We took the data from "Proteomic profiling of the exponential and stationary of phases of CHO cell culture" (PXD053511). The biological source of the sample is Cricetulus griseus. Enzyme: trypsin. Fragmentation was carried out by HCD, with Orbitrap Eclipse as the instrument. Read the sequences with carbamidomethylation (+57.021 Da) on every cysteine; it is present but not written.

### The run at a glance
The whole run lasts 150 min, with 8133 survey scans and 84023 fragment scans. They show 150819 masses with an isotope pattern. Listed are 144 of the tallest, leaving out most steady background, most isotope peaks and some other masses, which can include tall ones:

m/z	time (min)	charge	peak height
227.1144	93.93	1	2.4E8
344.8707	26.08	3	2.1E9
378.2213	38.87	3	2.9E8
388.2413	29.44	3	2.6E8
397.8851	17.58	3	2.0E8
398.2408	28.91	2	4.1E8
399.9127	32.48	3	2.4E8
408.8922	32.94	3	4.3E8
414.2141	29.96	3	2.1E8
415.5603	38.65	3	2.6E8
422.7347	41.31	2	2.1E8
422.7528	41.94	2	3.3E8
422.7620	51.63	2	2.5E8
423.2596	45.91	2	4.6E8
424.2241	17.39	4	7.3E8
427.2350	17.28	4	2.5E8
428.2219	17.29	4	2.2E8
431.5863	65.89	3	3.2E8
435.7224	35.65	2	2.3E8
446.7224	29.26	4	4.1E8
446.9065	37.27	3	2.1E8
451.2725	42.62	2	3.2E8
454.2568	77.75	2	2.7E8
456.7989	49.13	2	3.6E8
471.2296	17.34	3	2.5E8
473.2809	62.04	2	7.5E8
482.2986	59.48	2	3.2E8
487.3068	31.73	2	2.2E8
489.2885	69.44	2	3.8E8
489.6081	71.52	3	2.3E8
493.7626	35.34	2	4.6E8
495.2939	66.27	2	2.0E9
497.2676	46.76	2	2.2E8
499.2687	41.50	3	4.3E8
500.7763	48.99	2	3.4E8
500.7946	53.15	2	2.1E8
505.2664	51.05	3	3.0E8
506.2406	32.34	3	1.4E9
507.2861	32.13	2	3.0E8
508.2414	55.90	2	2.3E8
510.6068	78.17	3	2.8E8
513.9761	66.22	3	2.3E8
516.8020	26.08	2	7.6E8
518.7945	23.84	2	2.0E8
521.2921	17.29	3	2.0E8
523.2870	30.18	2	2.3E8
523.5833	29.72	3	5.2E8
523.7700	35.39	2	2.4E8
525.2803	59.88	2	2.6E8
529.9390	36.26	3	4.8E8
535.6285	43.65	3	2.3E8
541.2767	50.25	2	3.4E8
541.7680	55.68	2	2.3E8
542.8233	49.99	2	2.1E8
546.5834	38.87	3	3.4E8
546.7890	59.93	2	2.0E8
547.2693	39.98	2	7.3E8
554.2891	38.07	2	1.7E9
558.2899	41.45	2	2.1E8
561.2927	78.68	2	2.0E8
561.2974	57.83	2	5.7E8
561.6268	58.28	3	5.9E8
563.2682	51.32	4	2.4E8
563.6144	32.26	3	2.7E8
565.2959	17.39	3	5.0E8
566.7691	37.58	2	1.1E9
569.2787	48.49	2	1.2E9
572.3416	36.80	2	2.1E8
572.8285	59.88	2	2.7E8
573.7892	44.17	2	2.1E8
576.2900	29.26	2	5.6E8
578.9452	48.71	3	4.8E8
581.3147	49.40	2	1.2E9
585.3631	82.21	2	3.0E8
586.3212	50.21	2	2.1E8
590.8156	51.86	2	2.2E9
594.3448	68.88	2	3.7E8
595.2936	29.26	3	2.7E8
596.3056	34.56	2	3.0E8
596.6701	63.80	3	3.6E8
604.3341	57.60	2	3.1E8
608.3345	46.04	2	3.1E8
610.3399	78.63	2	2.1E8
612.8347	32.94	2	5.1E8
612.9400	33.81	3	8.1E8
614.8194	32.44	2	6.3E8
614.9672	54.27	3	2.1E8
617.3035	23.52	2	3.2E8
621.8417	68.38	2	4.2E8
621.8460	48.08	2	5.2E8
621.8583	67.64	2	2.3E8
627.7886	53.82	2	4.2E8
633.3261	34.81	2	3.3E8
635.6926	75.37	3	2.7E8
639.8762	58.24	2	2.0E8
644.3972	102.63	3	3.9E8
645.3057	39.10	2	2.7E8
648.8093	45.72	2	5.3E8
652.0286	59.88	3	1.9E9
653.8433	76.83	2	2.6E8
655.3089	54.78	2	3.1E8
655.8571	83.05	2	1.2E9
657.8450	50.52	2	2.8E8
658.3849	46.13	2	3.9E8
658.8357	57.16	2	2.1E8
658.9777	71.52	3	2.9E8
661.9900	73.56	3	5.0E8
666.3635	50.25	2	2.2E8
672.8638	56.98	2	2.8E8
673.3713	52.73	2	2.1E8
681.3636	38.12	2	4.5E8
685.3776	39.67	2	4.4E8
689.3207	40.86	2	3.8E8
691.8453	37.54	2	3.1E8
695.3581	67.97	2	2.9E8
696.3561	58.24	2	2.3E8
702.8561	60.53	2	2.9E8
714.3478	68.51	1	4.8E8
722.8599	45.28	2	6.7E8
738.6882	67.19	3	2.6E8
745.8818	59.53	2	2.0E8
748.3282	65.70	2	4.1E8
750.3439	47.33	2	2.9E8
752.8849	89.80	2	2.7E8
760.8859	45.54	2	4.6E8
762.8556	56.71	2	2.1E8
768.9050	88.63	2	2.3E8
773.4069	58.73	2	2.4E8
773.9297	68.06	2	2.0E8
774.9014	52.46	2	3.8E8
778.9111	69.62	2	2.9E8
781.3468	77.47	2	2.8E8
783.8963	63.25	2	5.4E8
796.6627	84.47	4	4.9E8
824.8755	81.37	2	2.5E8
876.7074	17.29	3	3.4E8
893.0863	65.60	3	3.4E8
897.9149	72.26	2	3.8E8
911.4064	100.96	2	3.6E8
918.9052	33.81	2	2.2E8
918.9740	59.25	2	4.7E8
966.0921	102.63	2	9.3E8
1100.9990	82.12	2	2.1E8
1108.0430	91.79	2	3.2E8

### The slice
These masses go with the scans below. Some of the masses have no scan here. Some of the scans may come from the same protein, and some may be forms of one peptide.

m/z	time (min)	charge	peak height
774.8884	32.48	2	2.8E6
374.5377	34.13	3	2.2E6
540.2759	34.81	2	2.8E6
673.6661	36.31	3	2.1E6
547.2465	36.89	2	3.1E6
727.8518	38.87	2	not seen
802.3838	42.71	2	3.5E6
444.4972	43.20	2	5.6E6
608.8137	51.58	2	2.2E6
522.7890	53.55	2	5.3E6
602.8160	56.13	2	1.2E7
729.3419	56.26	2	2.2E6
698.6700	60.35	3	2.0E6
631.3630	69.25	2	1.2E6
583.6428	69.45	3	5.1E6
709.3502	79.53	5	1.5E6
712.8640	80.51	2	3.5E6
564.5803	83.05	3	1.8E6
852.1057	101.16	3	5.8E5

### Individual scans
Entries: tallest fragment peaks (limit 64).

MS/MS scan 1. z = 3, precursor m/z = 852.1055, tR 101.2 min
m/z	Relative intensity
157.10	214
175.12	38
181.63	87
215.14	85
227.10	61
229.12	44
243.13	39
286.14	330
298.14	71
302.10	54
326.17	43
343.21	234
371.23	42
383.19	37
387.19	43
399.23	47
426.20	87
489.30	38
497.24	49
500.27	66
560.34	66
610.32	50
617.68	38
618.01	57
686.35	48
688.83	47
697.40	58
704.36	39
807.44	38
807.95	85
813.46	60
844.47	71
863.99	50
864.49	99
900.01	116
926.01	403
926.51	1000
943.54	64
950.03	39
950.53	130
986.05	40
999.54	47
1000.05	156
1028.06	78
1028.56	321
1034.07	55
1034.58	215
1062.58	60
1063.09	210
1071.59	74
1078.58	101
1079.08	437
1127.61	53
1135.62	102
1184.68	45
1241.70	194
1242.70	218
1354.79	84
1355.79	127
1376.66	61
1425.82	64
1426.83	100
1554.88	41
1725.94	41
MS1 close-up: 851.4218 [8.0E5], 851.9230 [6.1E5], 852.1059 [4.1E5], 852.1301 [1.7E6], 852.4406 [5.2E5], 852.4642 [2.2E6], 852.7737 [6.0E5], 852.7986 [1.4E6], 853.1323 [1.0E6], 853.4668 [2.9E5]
Assigned peaks:
175.12 → y1
343.21 → y3
807.44 → y14++
863.99 → y15++
950.03 → y17++
1034.07 → y19++
1062.58 → y20++
302.10 → b3
864.49 → y15++ M+1
Peptide: DGEEGPATALTFLYLPRPPADPAR
Confidence: 0.90
Likely interfering peptide: GVEITGFPEAQALGLQVFHAGTALK, 3+, precursor 852.13. Ions: b2 157.10, b3 286.14, b4 399.23, y5 489.30, b5 500.27, y6 560.34, y7 697.40, b7 704.36, y8 844.47, y9 943.54, y10 1071.59, y11 1184.68, y12 1241.70, y13 1354.79, y14 1425.82

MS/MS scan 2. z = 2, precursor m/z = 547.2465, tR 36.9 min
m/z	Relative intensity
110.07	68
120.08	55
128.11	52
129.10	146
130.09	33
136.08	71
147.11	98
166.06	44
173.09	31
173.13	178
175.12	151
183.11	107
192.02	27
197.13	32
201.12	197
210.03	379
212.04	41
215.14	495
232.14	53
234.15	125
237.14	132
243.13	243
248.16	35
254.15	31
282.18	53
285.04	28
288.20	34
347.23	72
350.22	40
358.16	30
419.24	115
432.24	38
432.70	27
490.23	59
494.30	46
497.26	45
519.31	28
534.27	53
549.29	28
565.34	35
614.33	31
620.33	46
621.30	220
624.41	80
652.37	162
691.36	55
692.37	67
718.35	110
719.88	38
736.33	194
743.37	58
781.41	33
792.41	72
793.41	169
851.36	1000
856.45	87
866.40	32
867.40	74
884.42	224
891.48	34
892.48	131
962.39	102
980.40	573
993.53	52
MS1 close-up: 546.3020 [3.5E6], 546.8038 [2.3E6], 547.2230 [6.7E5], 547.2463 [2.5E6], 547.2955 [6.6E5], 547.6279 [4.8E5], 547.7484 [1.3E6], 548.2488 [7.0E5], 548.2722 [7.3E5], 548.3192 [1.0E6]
Assigned peaks:
175.12 → y1
288.20 → y2
419.24 → y3
534.27 → y4
621.30 → y5
736.33 → y6
851.36 → y7
980.40 → y8
243.13 → b2
358.16 → b3
962.39 → y8-H2O
215.14 → a2
Peptide: IEDDSDMIR
Confidence: 0.99
Likely interfering peptide: VTVTAASLDSK, 2+, precursor 546.30. Ions: y1 147.11, b2 201.12, y2 234.15, y5 549.29, y6 620.33, y7 691.36, y8 792.41, y9 891.48

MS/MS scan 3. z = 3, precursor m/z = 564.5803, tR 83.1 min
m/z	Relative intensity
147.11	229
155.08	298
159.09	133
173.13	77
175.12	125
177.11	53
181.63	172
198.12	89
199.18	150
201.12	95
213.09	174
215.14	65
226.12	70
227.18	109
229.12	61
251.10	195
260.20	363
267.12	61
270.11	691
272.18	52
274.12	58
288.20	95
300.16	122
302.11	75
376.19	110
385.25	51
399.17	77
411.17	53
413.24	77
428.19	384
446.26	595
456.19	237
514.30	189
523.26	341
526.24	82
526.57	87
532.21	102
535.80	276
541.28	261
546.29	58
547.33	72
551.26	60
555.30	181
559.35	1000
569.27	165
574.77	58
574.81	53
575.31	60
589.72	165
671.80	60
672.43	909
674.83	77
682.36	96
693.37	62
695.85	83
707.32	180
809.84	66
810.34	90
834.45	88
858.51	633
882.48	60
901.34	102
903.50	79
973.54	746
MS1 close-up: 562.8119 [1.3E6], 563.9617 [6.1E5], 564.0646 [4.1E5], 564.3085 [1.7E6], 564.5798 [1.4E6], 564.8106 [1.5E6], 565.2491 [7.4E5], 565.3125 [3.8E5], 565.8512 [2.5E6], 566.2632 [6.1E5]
Assigned peaks:
175.12 → y1
288.20 → y2
514.30 → y4
671.80 → y11++
707.32 → y12++
526.24 → y13+++
251.10 → a2
526.57 → y13+++ M+1
Peptide: DYAAYNVLDDPELR and a calcium ion in place of two protons (+37.947 Da), position not fixed by the fragments
Confidence: 0.40
Also possible: anything else, probability 0.60

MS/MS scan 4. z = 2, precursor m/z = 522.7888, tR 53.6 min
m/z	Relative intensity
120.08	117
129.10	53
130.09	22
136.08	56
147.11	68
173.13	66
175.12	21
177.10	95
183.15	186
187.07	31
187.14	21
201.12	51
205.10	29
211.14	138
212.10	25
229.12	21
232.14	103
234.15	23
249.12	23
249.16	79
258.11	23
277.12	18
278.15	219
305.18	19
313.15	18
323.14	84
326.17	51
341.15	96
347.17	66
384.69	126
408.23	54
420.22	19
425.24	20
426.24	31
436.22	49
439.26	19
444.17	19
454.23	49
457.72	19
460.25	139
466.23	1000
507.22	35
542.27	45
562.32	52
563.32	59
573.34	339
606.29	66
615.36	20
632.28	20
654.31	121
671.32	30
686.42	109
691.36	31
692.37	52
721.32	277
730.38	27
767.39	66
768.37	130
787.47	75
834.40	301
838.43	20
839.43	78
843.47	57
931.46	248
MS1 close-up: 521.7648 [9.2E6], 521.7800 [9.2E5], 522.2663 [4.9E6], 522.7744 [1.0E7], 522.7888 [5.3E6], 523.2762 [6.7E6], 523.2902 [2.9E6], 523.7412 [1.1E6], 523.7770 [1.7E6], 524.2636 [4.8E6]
Assigned peaks:
175.12 → y1
232.14 → y2
347.17 → y3
460.25 → y4
573.34 → y5
686.42 → y6
787.47 → y7
187.07 → b2
258.11 → b3
341.15 → b4-H2O
454.23 → b5-H2O
Peptide: EGATILLDGR
Confidence: 0.99
Likely interfering peptide: IPLDVNDMK, 2+, precursor 522.77. Ions: y1 147.11, b2 211.14, y2 278.15, b4 439.26, y4 507.22, y5 606.29, y6 721.32, b7 767.39, y7 834.40, y8 931.46

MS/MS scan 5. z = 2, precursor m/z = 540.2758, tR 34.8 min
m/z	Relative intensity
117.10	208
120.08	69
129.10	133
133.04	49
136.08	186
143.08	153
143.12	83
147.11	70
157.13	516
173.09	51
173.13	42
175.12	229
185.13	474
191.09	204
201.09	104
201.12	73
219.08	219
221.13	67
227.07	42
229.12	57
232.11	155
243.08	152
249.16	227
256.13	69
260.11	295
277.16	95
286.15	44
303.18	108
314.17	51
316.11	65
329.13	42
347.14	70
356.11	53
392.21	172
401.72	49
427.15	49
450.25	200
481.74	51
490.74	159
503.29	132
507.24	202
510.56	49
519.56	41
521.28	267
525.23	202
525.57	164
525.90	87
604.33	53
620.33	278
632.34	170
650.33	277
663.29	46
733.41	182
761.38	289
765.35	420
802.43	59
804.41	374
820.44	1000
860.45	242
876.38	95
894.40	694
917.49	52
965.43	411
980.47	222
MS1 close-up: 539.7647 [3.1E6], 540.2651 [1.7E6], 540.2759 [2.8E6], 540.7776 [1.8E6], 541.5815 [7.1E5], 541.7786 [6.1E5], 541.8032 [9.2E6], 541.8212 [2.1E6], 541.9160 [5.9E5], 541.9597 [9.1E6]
Assigned peaks:
147.11 → y1
392.21 → y4
507.24 → y5
620.33 → y6
733.41 → y7
820.44 → y8
980.47 → y9
490.74 → y9++
260.11 → b2
347.14 → b3
129.10 → y1-H2O
802.43 → y8-H2O
401.72 → y8-H2O++
481.74 → y9-H2O++
329.13 → b3-H2O
232.11 → a2
133.04 → imm. C(cam)
Peptide: VCSLIDSGTK
Confidence: 0.99
Likely interfering peptide: SMVEEGTGLR, 2+, precursor 539.76. Ions: y1 175.12, b2 219.08, y5 503.29, y6 632.34, y7 761.38, y8 860.45

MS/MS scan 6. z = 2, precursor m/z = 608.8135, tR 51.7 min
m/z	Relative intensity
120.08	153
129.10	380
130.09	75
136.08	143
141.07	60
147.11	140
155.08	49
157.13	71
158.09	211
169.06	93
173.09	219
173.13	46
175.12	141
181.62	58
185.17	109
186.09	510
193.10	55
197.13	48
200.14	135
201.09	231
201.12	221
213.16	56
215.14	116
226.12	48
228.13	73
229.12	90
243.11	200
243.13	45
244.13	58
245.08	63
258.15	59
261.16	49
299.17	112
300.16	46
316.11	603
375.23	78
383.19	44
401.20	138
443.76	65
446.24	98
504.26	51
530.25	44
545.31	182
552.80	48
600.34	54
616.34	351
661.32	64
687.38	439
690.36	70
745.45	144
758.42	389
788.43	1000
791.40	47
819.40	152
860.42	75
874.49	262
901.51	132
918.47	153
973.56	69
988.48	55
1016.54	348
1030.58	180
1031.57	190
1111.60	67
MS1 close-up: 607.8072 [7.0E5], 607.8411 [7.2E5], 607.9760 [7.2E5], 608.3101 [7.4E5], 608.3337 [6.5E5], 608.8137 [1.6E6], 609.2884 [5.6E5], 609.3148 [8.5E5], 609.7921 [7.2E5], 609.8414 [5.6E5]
Assigned peaks:
175.12 → y1
446.24 → y4
545.31 → y5
616.34 → y6
687.38 → y7
788.43 → y8
901.51 → y9
1016.54 → y10
201.09 → b2
316.11 → b3
530.25 → b5
158.09 → y1-NH3
173.09 → a2
197.13 → int IT-H2O
201.12 → int DI-CO
215.14 → int IT
226.12 → int TAA-H2O
229.12 → int DI
244.13 → int TAA
245.08 → int ED
300.16 → int AVE
401.20 → int DITA
Peptide: AEDITAAVEAAR
Confidence: 0.99

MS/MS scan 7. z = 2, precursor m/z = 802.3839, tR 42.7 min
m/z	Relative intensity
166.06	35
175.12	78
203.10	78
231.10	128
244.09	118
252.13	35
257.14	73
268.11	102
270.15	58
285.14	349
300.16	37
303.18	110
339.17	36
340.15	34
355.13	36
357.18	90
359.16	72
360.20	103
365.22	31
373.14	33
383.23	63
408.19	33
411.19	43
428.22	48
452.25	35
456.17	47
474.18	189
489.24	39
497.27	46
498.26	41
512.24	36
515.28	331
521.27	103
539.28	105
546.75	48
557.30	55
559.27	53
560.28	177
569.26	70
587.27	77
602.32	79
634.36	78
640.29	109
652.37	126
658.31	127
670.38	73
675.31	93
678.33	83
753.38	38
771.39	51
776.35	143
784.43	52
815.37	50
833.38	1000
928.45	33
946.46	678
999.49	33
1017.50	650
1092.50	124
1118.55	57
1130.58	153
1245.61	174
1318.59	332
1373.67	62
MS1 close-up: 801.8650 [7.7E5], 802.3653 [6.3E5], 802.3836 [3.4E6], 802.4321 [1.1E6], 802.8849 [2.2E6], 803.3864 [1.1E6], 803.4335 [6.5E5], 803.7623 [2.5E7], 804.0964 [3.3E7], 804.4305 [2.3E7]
Assigned peaks:
175.12 → y1
303.18 → y2
360.20 → y3
489.24 → y4
560.28 → y5
675.31 → y6
776.35 → y7
833.38 → y8
946.46 → y9
1017.50 → y10
1130.58 → y11
1245.61 → y12
1373.67 → y13
231.10 → b2
359.16 → b3
474.18 → b4
587.27 → b5
658.31 → b6
771.39 → b7
815.37 → y8-H2O
408.19 → y8-H2O++
928.45 → y9-H2O
999.49 → y10-H2O
678.33 → y13-H2O++
456.17 → b4-H2O
569.26 → b5-H2O
640.29 → b6-H2O
753.38 → b7-H2O
203.10 → a2
559.27 → a5
244.09 → int QD
300.16 → int DLA
355.13 → int EQD-H2O
357.18 → int QDL
373.14 → int EQD
428.22 → int QDLA
Peptide: TEQDLALGTDAEGQR
Confidence: 0.99

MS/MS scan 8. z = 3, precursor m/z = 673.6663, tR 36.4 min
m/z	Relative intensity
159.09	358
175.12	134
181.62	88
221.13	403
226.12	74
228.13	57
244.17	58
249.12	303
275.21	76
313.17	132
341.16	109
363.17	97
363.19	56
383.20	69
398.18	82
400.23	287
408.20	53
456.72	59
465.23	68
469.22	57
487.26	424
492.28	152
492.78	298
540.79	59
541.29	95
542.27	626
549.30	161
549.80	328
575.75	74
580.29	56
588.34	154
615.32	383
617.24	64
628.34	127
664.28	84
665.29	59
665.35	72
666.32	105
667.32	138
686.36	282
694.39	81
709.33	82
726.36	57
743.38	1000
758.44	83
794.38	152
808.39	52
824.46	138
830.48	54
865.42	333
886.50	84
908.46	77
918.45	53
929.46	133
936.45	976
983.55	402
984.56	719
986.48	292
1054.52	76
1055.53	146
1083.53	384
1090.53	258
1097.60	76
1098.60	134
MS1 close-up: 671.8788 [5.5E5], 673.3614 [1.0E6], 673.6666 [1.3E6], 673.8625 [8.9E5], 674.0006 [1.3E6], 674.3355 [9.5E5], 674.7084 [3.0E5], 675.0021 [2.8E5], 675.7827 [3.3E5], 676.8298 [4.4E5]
Assigned peaks:
175.12 → y1
400.23 → y4
487.26 → y5
615.32 → y6
686.36 → y7
743.38 → y8
929.46 → y9
465.23 → y9++
986.48 → y10
1083.53 → y11
542.27 → y11++
228.13 → b3
666.32 → b7
794.38 → b8
865.42 → b9
936.45 → b10
1090.53 → b12
667.32 → b14++
383.20 → y4-NH3
726.36 → y8-NH3
363.19 → y8-H2O++
456.72 → y9-NH3++
918.45 → b10-H2O
908.46 → a10
226.12 → int APG
341.16 → int PGW
398.18 → int PGWG
408.20 → int AHQA
469.22 → int PGWGA
159.09 → imm. W
Peptide: GAVETAHQAAPGWGAQSPGAR
Confidence: 0.99

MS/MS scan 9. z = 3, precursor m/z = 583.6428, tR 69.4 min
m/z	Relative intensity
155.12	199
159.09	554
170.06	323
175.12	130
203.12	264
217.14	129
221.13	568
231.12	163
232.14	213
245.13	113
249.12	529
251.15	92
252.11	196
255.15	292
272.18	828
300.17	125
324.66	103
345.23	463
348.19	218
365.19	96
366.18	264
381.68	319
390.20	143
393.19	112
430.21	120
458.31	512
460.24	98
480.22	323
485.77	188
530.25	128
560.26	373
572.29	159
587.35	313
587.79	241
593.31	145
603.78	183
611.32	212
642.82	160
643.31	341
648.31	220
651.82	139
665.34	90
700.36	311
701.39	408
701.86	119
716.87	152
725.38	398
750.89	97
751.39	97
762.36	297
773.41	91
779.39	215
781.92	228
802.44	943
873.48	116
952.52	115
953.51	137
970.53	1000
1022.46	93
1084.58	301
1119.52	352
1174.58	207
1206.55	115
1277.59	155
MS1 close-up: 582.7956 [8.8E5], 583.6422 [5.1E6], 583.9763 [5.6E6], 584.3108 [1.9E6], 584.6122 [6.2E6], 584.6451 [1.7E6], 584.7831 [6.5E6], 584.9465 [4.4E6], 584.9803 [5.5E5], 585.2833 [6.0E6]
Assigned peaks:
175.12 → y1
232.14 → y2
345.23 → y3
458.31 → y4
587.35 → y5
701.39 → y6
802.44 → y7
873.48 → y8
970.53 → y9
485.77 → y9++
1084.58 → y10
611.32 → y11++
725.38 → y13++
781.92 → y14++
300.17 → b2
665.34 → b5
779.39 → b6
390.20 → b6++
952.52 → y9-H2O
953.51 → y9-NH3
716.87 → y13-NH3++
773.41 → y14-NH3++
762.36 → b6-NH3
381.68 → b6-NH3++
430.21 → b7-NH3++
272.18 → a2
751.39 → a6
251.15 → int IH
252.11 → int HN
365.19 → int IHN
366.18 → int DIH
480.22 → int DIHN
159.09 → imm. W
Peptide: WIDIHNPATNEIIGR
Confidence: 0.99
Likely interfering peptide: VMLMASPSMEDLYHK, 3+, precursor 584.61. Ions: b2 231.12, y8 1022.46, y9 1119.52, y10 1206.55, y11 1277.59

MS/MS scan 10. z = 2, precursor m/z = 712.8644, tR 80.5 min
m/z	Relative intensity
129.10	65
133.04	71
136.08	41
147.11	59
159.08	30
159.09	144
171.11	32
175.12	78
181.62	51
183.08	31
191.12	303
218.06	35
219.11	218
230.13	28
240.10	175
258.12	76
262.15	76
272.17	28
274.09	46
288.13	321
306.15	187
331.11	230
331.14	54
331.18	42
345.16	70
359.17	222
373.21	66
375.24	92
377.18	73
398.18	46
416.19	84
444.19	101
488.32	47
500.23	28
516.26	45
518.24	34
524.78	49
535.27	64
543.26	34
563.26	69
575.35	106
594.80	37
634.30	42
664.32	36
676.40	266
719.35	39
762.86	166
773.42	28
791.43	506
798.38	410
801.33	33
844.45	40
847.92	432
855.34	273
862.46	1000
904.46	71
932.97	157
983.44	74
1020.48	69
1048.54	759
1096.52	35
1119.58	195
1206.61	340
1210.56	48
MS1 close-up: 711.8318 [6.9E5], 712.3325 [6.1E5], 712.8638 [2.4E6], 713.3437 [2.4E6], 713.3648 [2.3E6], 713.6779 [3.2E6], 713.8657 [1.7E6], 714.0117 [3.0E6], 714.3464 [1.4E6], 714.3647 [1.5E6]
Assigned peaks:
175.12 → y1
262.15 → y2
375.24 → y3
488.32 → y4
575.35 → y5
676.40 → y6
791.43 → y7
862.46 → y8
1048.54 → y9
524.78 → y9++
1119.58 → y10
1206.61 → y11
219.11 → b2
306.15 → b3
377.18 → b4
563.26 → b5
634.30 → b6
773.42 → y7-H2O
844.45 → y8-H2O
516.26 → y9-NH3++
594.80 → y11-H2O++
288.13 → b3-H2O
359.17 → b4-H2O
191.12 → a2
535.27 → a5
159.08 → int SA
230.13 → int AW-CO
258.12 → int AW
345.16 → int SAW
416.19 → int SAWA
444.19 → int AWAD
159.09 → imm. W
Peptide: AFSAWADTSILSR
Confidence: 0.99

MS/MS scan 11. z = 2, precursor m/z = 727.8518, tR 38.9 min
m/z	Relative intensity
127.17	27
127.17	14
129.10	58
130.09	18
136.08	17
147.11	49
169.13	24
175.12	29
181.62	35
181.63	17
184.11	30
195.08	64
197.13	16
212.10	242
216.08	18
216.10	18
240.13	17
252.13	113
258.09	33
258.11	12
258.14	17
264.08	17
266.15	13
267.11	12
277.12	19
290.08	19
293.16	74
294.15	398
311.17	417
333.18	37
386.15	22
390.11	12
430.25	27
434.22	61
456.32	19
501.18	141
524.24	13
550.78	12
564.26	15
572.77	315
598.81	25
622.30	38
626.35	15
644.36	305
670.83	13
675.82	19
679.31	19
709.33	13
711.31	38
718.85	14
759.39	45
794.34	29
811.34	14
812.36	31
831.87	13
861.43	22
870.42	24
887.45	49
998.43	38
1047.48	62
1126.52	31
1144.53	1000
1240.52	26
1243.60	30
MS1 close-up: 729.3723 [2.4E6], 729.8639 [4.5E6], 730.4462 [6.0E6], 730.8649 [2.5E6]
Assigned peaks:
147.11 → y1
333.18 → y3
434.22 → y4
644.36 → y6
759.39 → y7
887.45 → y8
1047.48 → y9
524.24 → y9++
1144.53 → y10
572.77 → y10++
1243.60 → y11
622.30 → y11++
670.83 → y12++
212.10 → b2
311.17 → b3
811.34 → b7
129.10 → y1-H2O
130.09 → y1-NH3
258.14 → y2-H2O
626.35 → y6-H2O
870.42 → y8-NH3
1126.52 → y10-H2O
564.26 → y10-NH3++
195.08 → b2-NH3
293.16 → b3-H2O
294.15 → b3-NH3
184.11 → a2
718.85 → p-H2O++
169.13 → int PV-CO
197.13 → int PV
258.09 → int PC
386.15 → int PCQ
501.18 → int PCQD
711.31 → int PCQDPI
Peptide: NPVPCQDPITGEK
Confidence: 0.99

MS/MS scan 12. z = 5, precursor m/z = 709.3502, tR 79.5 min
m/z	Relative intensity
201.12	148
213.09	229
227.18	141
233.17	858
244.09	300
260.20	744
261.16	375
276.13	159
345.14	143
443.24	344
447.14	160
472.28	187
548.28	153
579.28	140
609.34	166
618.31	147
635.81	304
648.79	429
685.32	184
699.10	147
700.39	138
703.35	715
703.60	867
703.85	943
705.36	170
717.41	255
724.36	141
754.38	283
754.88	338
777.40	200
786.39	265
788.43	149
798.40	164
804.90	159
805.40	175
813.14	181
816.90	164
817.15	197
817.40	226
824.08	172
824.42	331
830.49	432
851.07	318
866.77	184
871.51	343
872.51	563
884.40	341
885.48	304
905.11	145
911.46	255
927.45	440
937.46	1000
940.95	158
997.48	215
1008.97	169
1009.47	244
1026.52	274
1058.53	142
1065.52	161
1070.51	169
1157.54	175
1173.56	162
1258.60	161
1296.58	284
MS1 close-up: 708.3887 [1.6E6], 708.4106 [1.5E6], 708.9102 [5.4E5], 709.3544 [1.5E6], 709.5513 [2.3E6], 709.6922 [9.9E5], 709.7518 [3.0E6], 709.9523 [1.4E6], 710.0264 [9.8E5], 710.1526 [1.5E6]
Assigned peaks:
260.20 → y2
472.28 → y4
609.34 → y5
724.36 → y6
884.40 → y7
997.48 → y8
1258.60 → y10
1008.97 → y17++
1065.52 → y18++
786.39 → y20+++
824.08 → y21+++
866.77 → y23+++
905.11 → y24+++
937.46 → y25+++
261.16 → b2
233.17 → a2
244.09 → int DAG
345.14 → int DAGT
824.42 → y21+++ M+1
1009.47 → y17++ M+1
Peptide: LFQDAGTPDGALNIIHGQHEAVNFICDHPDIK
Confidence: 0.90
Likely interfering peptide: QLHPQLLPTDDYLDCLGK, 3+, precursor 709.36. Ions: y6 705.36, b6 717.41, b7 830.49, y11 1296.58

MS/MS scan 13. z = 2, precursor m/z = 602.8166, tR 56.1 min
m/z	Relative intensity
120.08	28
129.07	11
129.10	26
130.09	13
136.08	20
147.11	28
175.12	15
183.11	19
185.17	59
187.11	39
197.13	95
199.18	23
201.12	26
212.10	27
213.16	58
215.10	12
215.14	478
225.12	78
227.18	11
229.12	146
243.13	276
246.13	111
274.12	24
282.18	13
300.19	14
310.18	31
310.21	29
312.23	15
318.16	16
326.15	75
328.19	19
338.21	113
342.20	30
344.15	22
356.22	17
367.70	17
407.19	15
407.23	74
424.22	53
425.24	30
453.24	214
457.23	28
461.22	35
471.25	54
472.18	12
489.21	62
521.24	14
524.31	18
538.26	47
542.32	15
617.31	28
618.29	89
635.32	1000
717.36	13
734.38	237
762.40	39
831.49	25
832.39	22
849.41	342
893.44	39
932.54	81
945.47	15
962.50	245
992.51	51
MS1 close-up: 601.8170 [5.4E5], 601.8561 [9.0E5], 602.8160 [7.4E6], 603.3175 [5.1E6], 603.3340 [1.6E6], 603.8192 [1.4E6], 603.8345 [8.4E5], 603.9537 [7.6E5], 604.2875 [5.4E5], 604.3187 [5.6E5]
Assigned peaks:
147.11 → y1
310.18 → y2
424.22 → y3
538.26 → y4
635.32 → y5
318.16 → y5++
734.38 → y6
367.70 → y6++
849.41 → y7
962.50 → y8
243.13 → b2
356.22 → b3
471.25 → b4
129.10 → y1-H2O
130.09 → y1-NH3
407.19 → y3-NH3
521.24 → y4-NH3
618.29 → y5-NH3
717.36 → y6-NH3
832.39 → y7-NH3
945.47 → y8-NH3
225.12 → b2-H2O
338.21 → b3-H2O
453.24 → b4-H2O
215.14 → a2
187.11 → int DV-CO
197.13 → int VP
199.18 → int LL-CO
201.12 → int LD-CO
212.10 → int PN
215.10 → int DV
227.18 → int LL
229.12 → int LD
326.15 → int PNN
328.19 → int LDV
342.20 → int LLD
425.24 → int LDVP
489.21 → int PNNY
136.08 → imm. Y
Peptide: ELLDVPNNYK
Confidence: 0.99

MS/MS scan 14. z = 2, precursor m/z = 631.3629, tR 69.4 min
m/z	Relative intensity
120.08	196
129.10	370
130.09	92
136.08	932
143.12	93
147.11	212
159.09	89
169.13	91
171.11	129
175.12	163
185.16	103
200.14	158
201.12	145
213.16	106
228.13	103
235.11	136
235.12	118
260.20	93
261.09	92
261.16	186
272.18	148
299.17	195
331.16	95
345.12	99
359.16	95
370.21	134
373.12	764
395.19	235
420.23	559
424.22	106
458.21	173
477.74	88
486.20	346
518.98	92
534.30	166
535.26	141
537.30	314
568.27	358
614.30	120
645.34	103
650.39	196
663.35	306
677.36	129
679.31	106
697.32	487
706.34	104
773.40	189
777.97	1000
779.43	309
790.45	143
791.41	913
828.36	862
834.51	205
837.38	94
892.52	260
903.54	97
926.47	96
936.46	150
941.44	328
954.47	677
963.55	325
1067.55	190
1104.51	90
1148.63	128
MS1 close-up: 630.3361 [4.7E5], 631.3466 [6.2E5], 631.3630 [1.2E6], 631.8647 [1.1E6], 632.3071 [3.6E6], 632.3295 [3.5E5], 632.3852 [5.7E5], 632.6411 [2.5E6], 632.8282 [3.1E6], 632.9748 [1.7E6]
Assigned peaks:
147.11 → y1
260.20 → y2
537.30 → y5
650.39 → y6
779.43 → y7
892.52 → y8
963.55 → y9
1148.63 → y11
171.11 → b2
299.17 → b3
370.21 → b4
129.10 → y1-H2O
130.09 → y1-NH3
143.12 → a2
136.08 → imm. Y
Peptide: LGQALELGYGLK
Confidence: 0.99
Likely interfering peptide: HPVSLEQYLMEGSYNK, 3+, precursor 632.31. Ions: b2 235.12, y2 261.16, y3 424.22, b5 534.30, y5 568.27, b6 663.35, y6 697.32, b7 791.41, y7 828.36, y8 941.44, b8 954.47, b9 1067.55, y9 1104.51

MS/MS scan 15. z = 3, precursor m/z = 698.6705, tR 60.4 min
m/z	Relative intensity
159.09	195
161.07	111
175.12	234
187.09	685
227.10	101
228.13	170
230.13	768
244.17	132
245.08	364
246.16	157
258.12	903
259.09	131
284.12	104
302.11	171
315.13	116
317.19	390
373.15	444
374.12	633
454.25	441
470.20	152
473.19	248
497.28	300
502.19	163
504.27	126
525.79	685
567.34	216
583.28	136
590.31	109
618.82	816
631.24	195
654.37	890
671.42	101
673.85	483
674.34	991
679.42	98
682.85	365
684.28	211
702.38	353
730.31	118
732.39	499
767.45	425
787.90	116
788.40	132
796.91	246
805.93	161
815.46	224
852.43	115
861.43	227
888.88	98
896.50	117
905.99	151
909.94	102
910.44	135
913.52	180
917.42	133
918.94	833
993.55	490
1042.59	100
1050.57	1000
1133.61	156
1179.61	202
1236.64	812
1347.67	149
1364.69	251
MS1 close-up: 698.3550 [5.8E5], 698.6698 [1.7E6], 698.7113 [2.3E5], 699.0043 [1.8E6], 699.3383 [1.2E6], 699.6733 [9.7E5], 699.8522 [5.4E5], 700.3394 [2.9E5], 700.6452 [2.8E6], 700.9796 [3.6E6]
Assigned peaks:
175.12 → y1
246.16 → y2
317.19 → y3
454.25 → y4
567.34 → y5
654.37 → y6
767.45 → y7
896.50 → y8
993.55 → y9
497.28 → y9++
1050.57 → y10
525.79 → y10++
1179.61 → y11
590.31 → y11++
1236.64 → y12
618.82 → y12++
1364.69 → y13
682.85 → y13++
732.39 → y14++
796.91 → y15++
861.43 → y16++
918.94 → y17++
258.12 → b2
373.15 → b3
502.19 → b4
631.24 → b5
730.31 → b6
1347.67 → y13-NH3
673.85 → y13-H2O++
674.34 → y13-NH3++
787.90 → y15-H2O++
852.43 → y16-H2O++
909.94 → y17-H2O++
910.44 → y17-NH3++
230.13 → a2
227.10 → int PE
228.13 → int VQ
245.08 → int DE
259.09 → int EE
284.12 → int EGP
302.11 → int WD
315.13 → int QGE
374.12 → int DEE
473.19 → int DEEV
159.09 → imm. W
788.40 → y15-H2O++ M+1
Peptide: AWDEEVQGEGPELSLHAAR
Confidence: 0.99

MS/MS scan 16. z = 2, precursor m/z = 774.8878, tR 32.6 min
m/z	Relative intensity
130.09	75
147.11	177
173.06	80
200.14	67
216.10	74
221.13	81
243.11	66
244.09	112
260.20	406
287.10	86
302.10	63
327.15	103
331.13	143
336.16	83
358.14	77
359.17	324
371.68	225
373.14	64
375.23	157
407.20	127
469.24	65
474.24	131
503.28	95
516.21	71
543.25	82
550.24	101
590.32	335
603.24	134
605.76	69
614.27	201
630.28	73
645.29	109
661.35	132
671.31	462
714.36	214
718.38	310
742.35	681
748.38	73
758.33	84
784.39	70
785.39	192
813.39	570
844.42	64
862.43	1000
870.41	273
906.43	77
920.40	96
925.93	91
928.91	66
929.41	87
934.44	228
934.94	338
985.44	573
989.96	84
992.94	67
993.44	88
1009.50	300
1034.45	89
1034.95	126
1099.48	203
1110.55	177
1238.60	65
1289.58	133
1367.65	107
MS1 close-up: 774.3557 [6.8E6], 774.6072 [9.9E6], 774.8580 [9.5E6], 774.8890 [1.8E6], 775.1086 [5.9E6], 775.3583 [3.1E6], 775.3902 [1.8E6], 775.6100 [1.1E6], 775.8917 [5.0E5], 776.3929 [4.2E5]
Assigned peaks: no assignments
Peptide: not identified
Several fragments fit a peptide of similar m/z: DSRPSQAAGDNQGDEAKEQTFSGGASQDIK, 4+, precursor 774.36. Ions: y1 147.11, y2 260.20, b3 359.17, y3 375.23, y4 503.28, b5 543.25, y5 590.32, y6 661.35, b6 671.31, y7 718.38, b7 742.35, b8 813.39, y9 862.43, b9 870.41, b10 985.44, y10 1009.50, b11 1099.48, y11 1110.55, y12 1238.60, y13 1367.65

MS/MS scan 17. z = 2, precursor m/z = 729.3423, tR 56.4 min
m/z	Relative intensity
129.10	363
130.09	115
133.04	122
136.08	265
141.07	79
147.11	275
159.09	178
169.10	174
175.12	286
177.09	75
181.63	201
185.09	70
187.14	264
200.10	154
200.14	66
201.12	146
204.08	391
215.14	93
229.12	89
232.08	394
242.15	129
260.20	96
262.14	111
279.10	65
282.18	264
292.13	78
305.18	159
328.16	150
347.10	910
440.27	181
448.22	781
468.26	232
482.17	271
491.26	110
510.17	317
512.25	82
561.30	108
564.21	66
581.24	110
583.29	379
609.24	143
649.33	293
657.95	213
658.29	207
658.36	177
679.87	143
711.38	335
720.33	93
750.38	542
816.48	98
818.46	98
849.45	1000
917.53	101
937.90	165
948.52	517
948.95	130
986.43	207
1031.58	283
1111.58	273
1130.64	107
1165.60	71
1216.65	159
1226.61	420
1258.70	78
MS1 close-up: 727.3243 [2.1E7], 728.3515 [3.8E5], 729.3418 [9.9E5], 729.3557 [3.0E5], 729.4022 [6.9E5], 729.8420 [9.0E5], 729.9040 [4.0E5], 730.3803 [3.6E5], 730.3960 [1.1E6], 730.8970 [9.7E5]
Assigned peaks:
147.11 → y1
305.18 → y3
491.26 → y4
649.33 → y6
750.38 → y7
849.45 → y8
948.52 → y9
1111.58 → y10
1226.61 → y11
232.08 → b2
347.10 → b3
510.17 → b4
609.24 → b5
129.10 → y1-H2O
130.09 → y1-NH3
200.14 → y2-H2O
201.12 → y2-NH3
133.04 → a1
204.08 → a2
482.17 → a4
581.24 → a5
720.33 → p-H2O++
279.10 → int DY
136.08 → imm. Y
159.09 → imm. W
Peptide: CADYVVTGTWSAK
Confidence: 0.99

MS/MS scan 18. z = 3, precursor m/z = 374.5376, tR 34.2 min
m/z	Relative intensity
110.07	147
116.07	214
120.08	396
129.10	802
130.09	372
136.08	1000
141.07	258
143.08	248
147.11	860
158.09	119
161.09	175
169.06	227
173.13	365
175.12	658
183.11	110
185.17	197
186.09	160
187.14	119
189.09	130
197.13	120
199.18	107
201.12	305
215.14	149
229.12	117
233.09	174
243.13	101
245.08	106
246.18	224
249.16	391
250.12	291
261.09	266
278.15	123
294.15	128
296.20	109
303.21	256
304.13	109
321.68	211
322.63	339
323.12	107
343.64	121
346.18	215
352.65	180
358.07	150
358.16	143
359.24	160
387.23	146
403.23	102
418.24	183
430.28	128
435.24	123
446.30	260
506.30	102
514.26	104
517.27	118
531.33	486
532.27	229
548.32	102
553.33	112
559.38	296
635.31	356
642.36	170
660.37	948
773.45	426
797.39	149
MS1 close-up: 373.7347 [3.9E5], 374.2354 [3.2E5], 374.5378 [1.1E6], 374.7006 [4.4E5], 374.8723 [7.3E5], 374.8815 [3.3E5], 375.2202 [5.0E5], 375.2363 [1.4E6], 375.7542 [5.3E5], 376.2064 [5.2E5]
Assigned peaks:
147.11 → y1
303.21 → y2
418.24 → y3
531.33 → y4
660.37 → y5
773.45 → y6
387.23 → y6++
186.09 → b2
129.10 → y1-H2O
130.09 → y1-NH3
642.36 → y5-H2O
321.68 → y5-H2O++
517.27 → y8-NH3++
169.06 → b2-NH3
158.09 → a2
358.16 → int ELD
514.26 → int ELDR
136.08 → imm. Y
Peptide: ANYLELDRK
Confidence: 0.99

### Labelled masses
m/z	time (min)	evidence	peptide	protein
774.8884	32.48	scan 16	unassigned	-
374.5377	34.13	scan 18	ANYLELDRK	Stxbp3
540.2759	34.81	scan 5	VCSLIDSGTK	Aldh6a1
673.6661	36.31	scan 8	GAVETAHQAAPGWGAQSPGAR	Aldh16a1
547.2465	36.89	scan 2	IEDDSDMIR	Stxbp3
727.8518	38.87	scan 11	NPVPCQDPITGEK	Aldh16a1
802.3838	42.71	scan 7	TEQDLALGTDAEGQR	Stxbp3
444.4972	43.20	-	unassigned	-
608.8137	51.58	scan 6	AEDITAAVEAAR	Aldh16a1
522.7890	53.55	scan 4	EGATILLDGR	Aldh6a1
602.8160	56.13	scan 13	ELLDVPNNYK	Psat1
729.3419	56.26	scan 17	CADYVVTGTWSAK	Psat1
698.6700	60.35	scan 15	AWDEEVQGEGPELSLHAAR	Aldh16a1
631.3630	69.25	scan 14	LGQALELGYGLK	Aldh16a1
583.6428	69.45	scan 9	WIDIHNPATNEIIGR	Aldh6a1
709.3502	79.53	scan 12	LFQDAGTPDGALNIIHGQHEAVNFICDHPDIK	Aldh6a1
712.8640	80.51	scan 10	AFSAWADTSILSR	Aldh6a1
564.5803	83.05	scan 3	DYAAYNVLDDPELR and a calcium ion in place of two protons (+37.947 Da), position not fixed by the fragments (only a guess)	Glutaredoxin-related protein 5, mitochondrial (A0A8C2LCL4), if the peptide is right
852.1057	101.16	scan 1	DGEEGPATALTFLYLPRPPADPAR	Slc12a9

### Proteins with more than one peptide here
- Scans 2, 7 and 18: 3 peptides of Syntaxin-binding protein 3 (Stxbp3, G3IK27). These scans cover residues 368-382, 432-440 and 519-527 of its 593 residues.
- Scans 4, 5, 9, 10 and 12: 5 peptides of Methylmalonate-semialdehyde/malonate-semialdehyde dehydrogenase [acylating], mitochondrial (Aldh6a1, A0A8C2N1P2). These scans cover residues 57-71, 90-102, 225-256 and 368-387 of its 536 residues.
- Scans 6, 8, 11, 14 and 15: 5 peptides of Aldehyde dehydrogenase family 16 member A1 (Aldh16a1, G3I000). These scans cover residues 55-67, 76-87, 435-446, 568-588 and 774-792 of its 802 residues.
- Scans 13 and 17: 2 peptides of Phosphoserine aminotransferase (Psat1, A0A8C2QFJ2). These scans cover residues 62-71 and 98-110 of its 370 residues.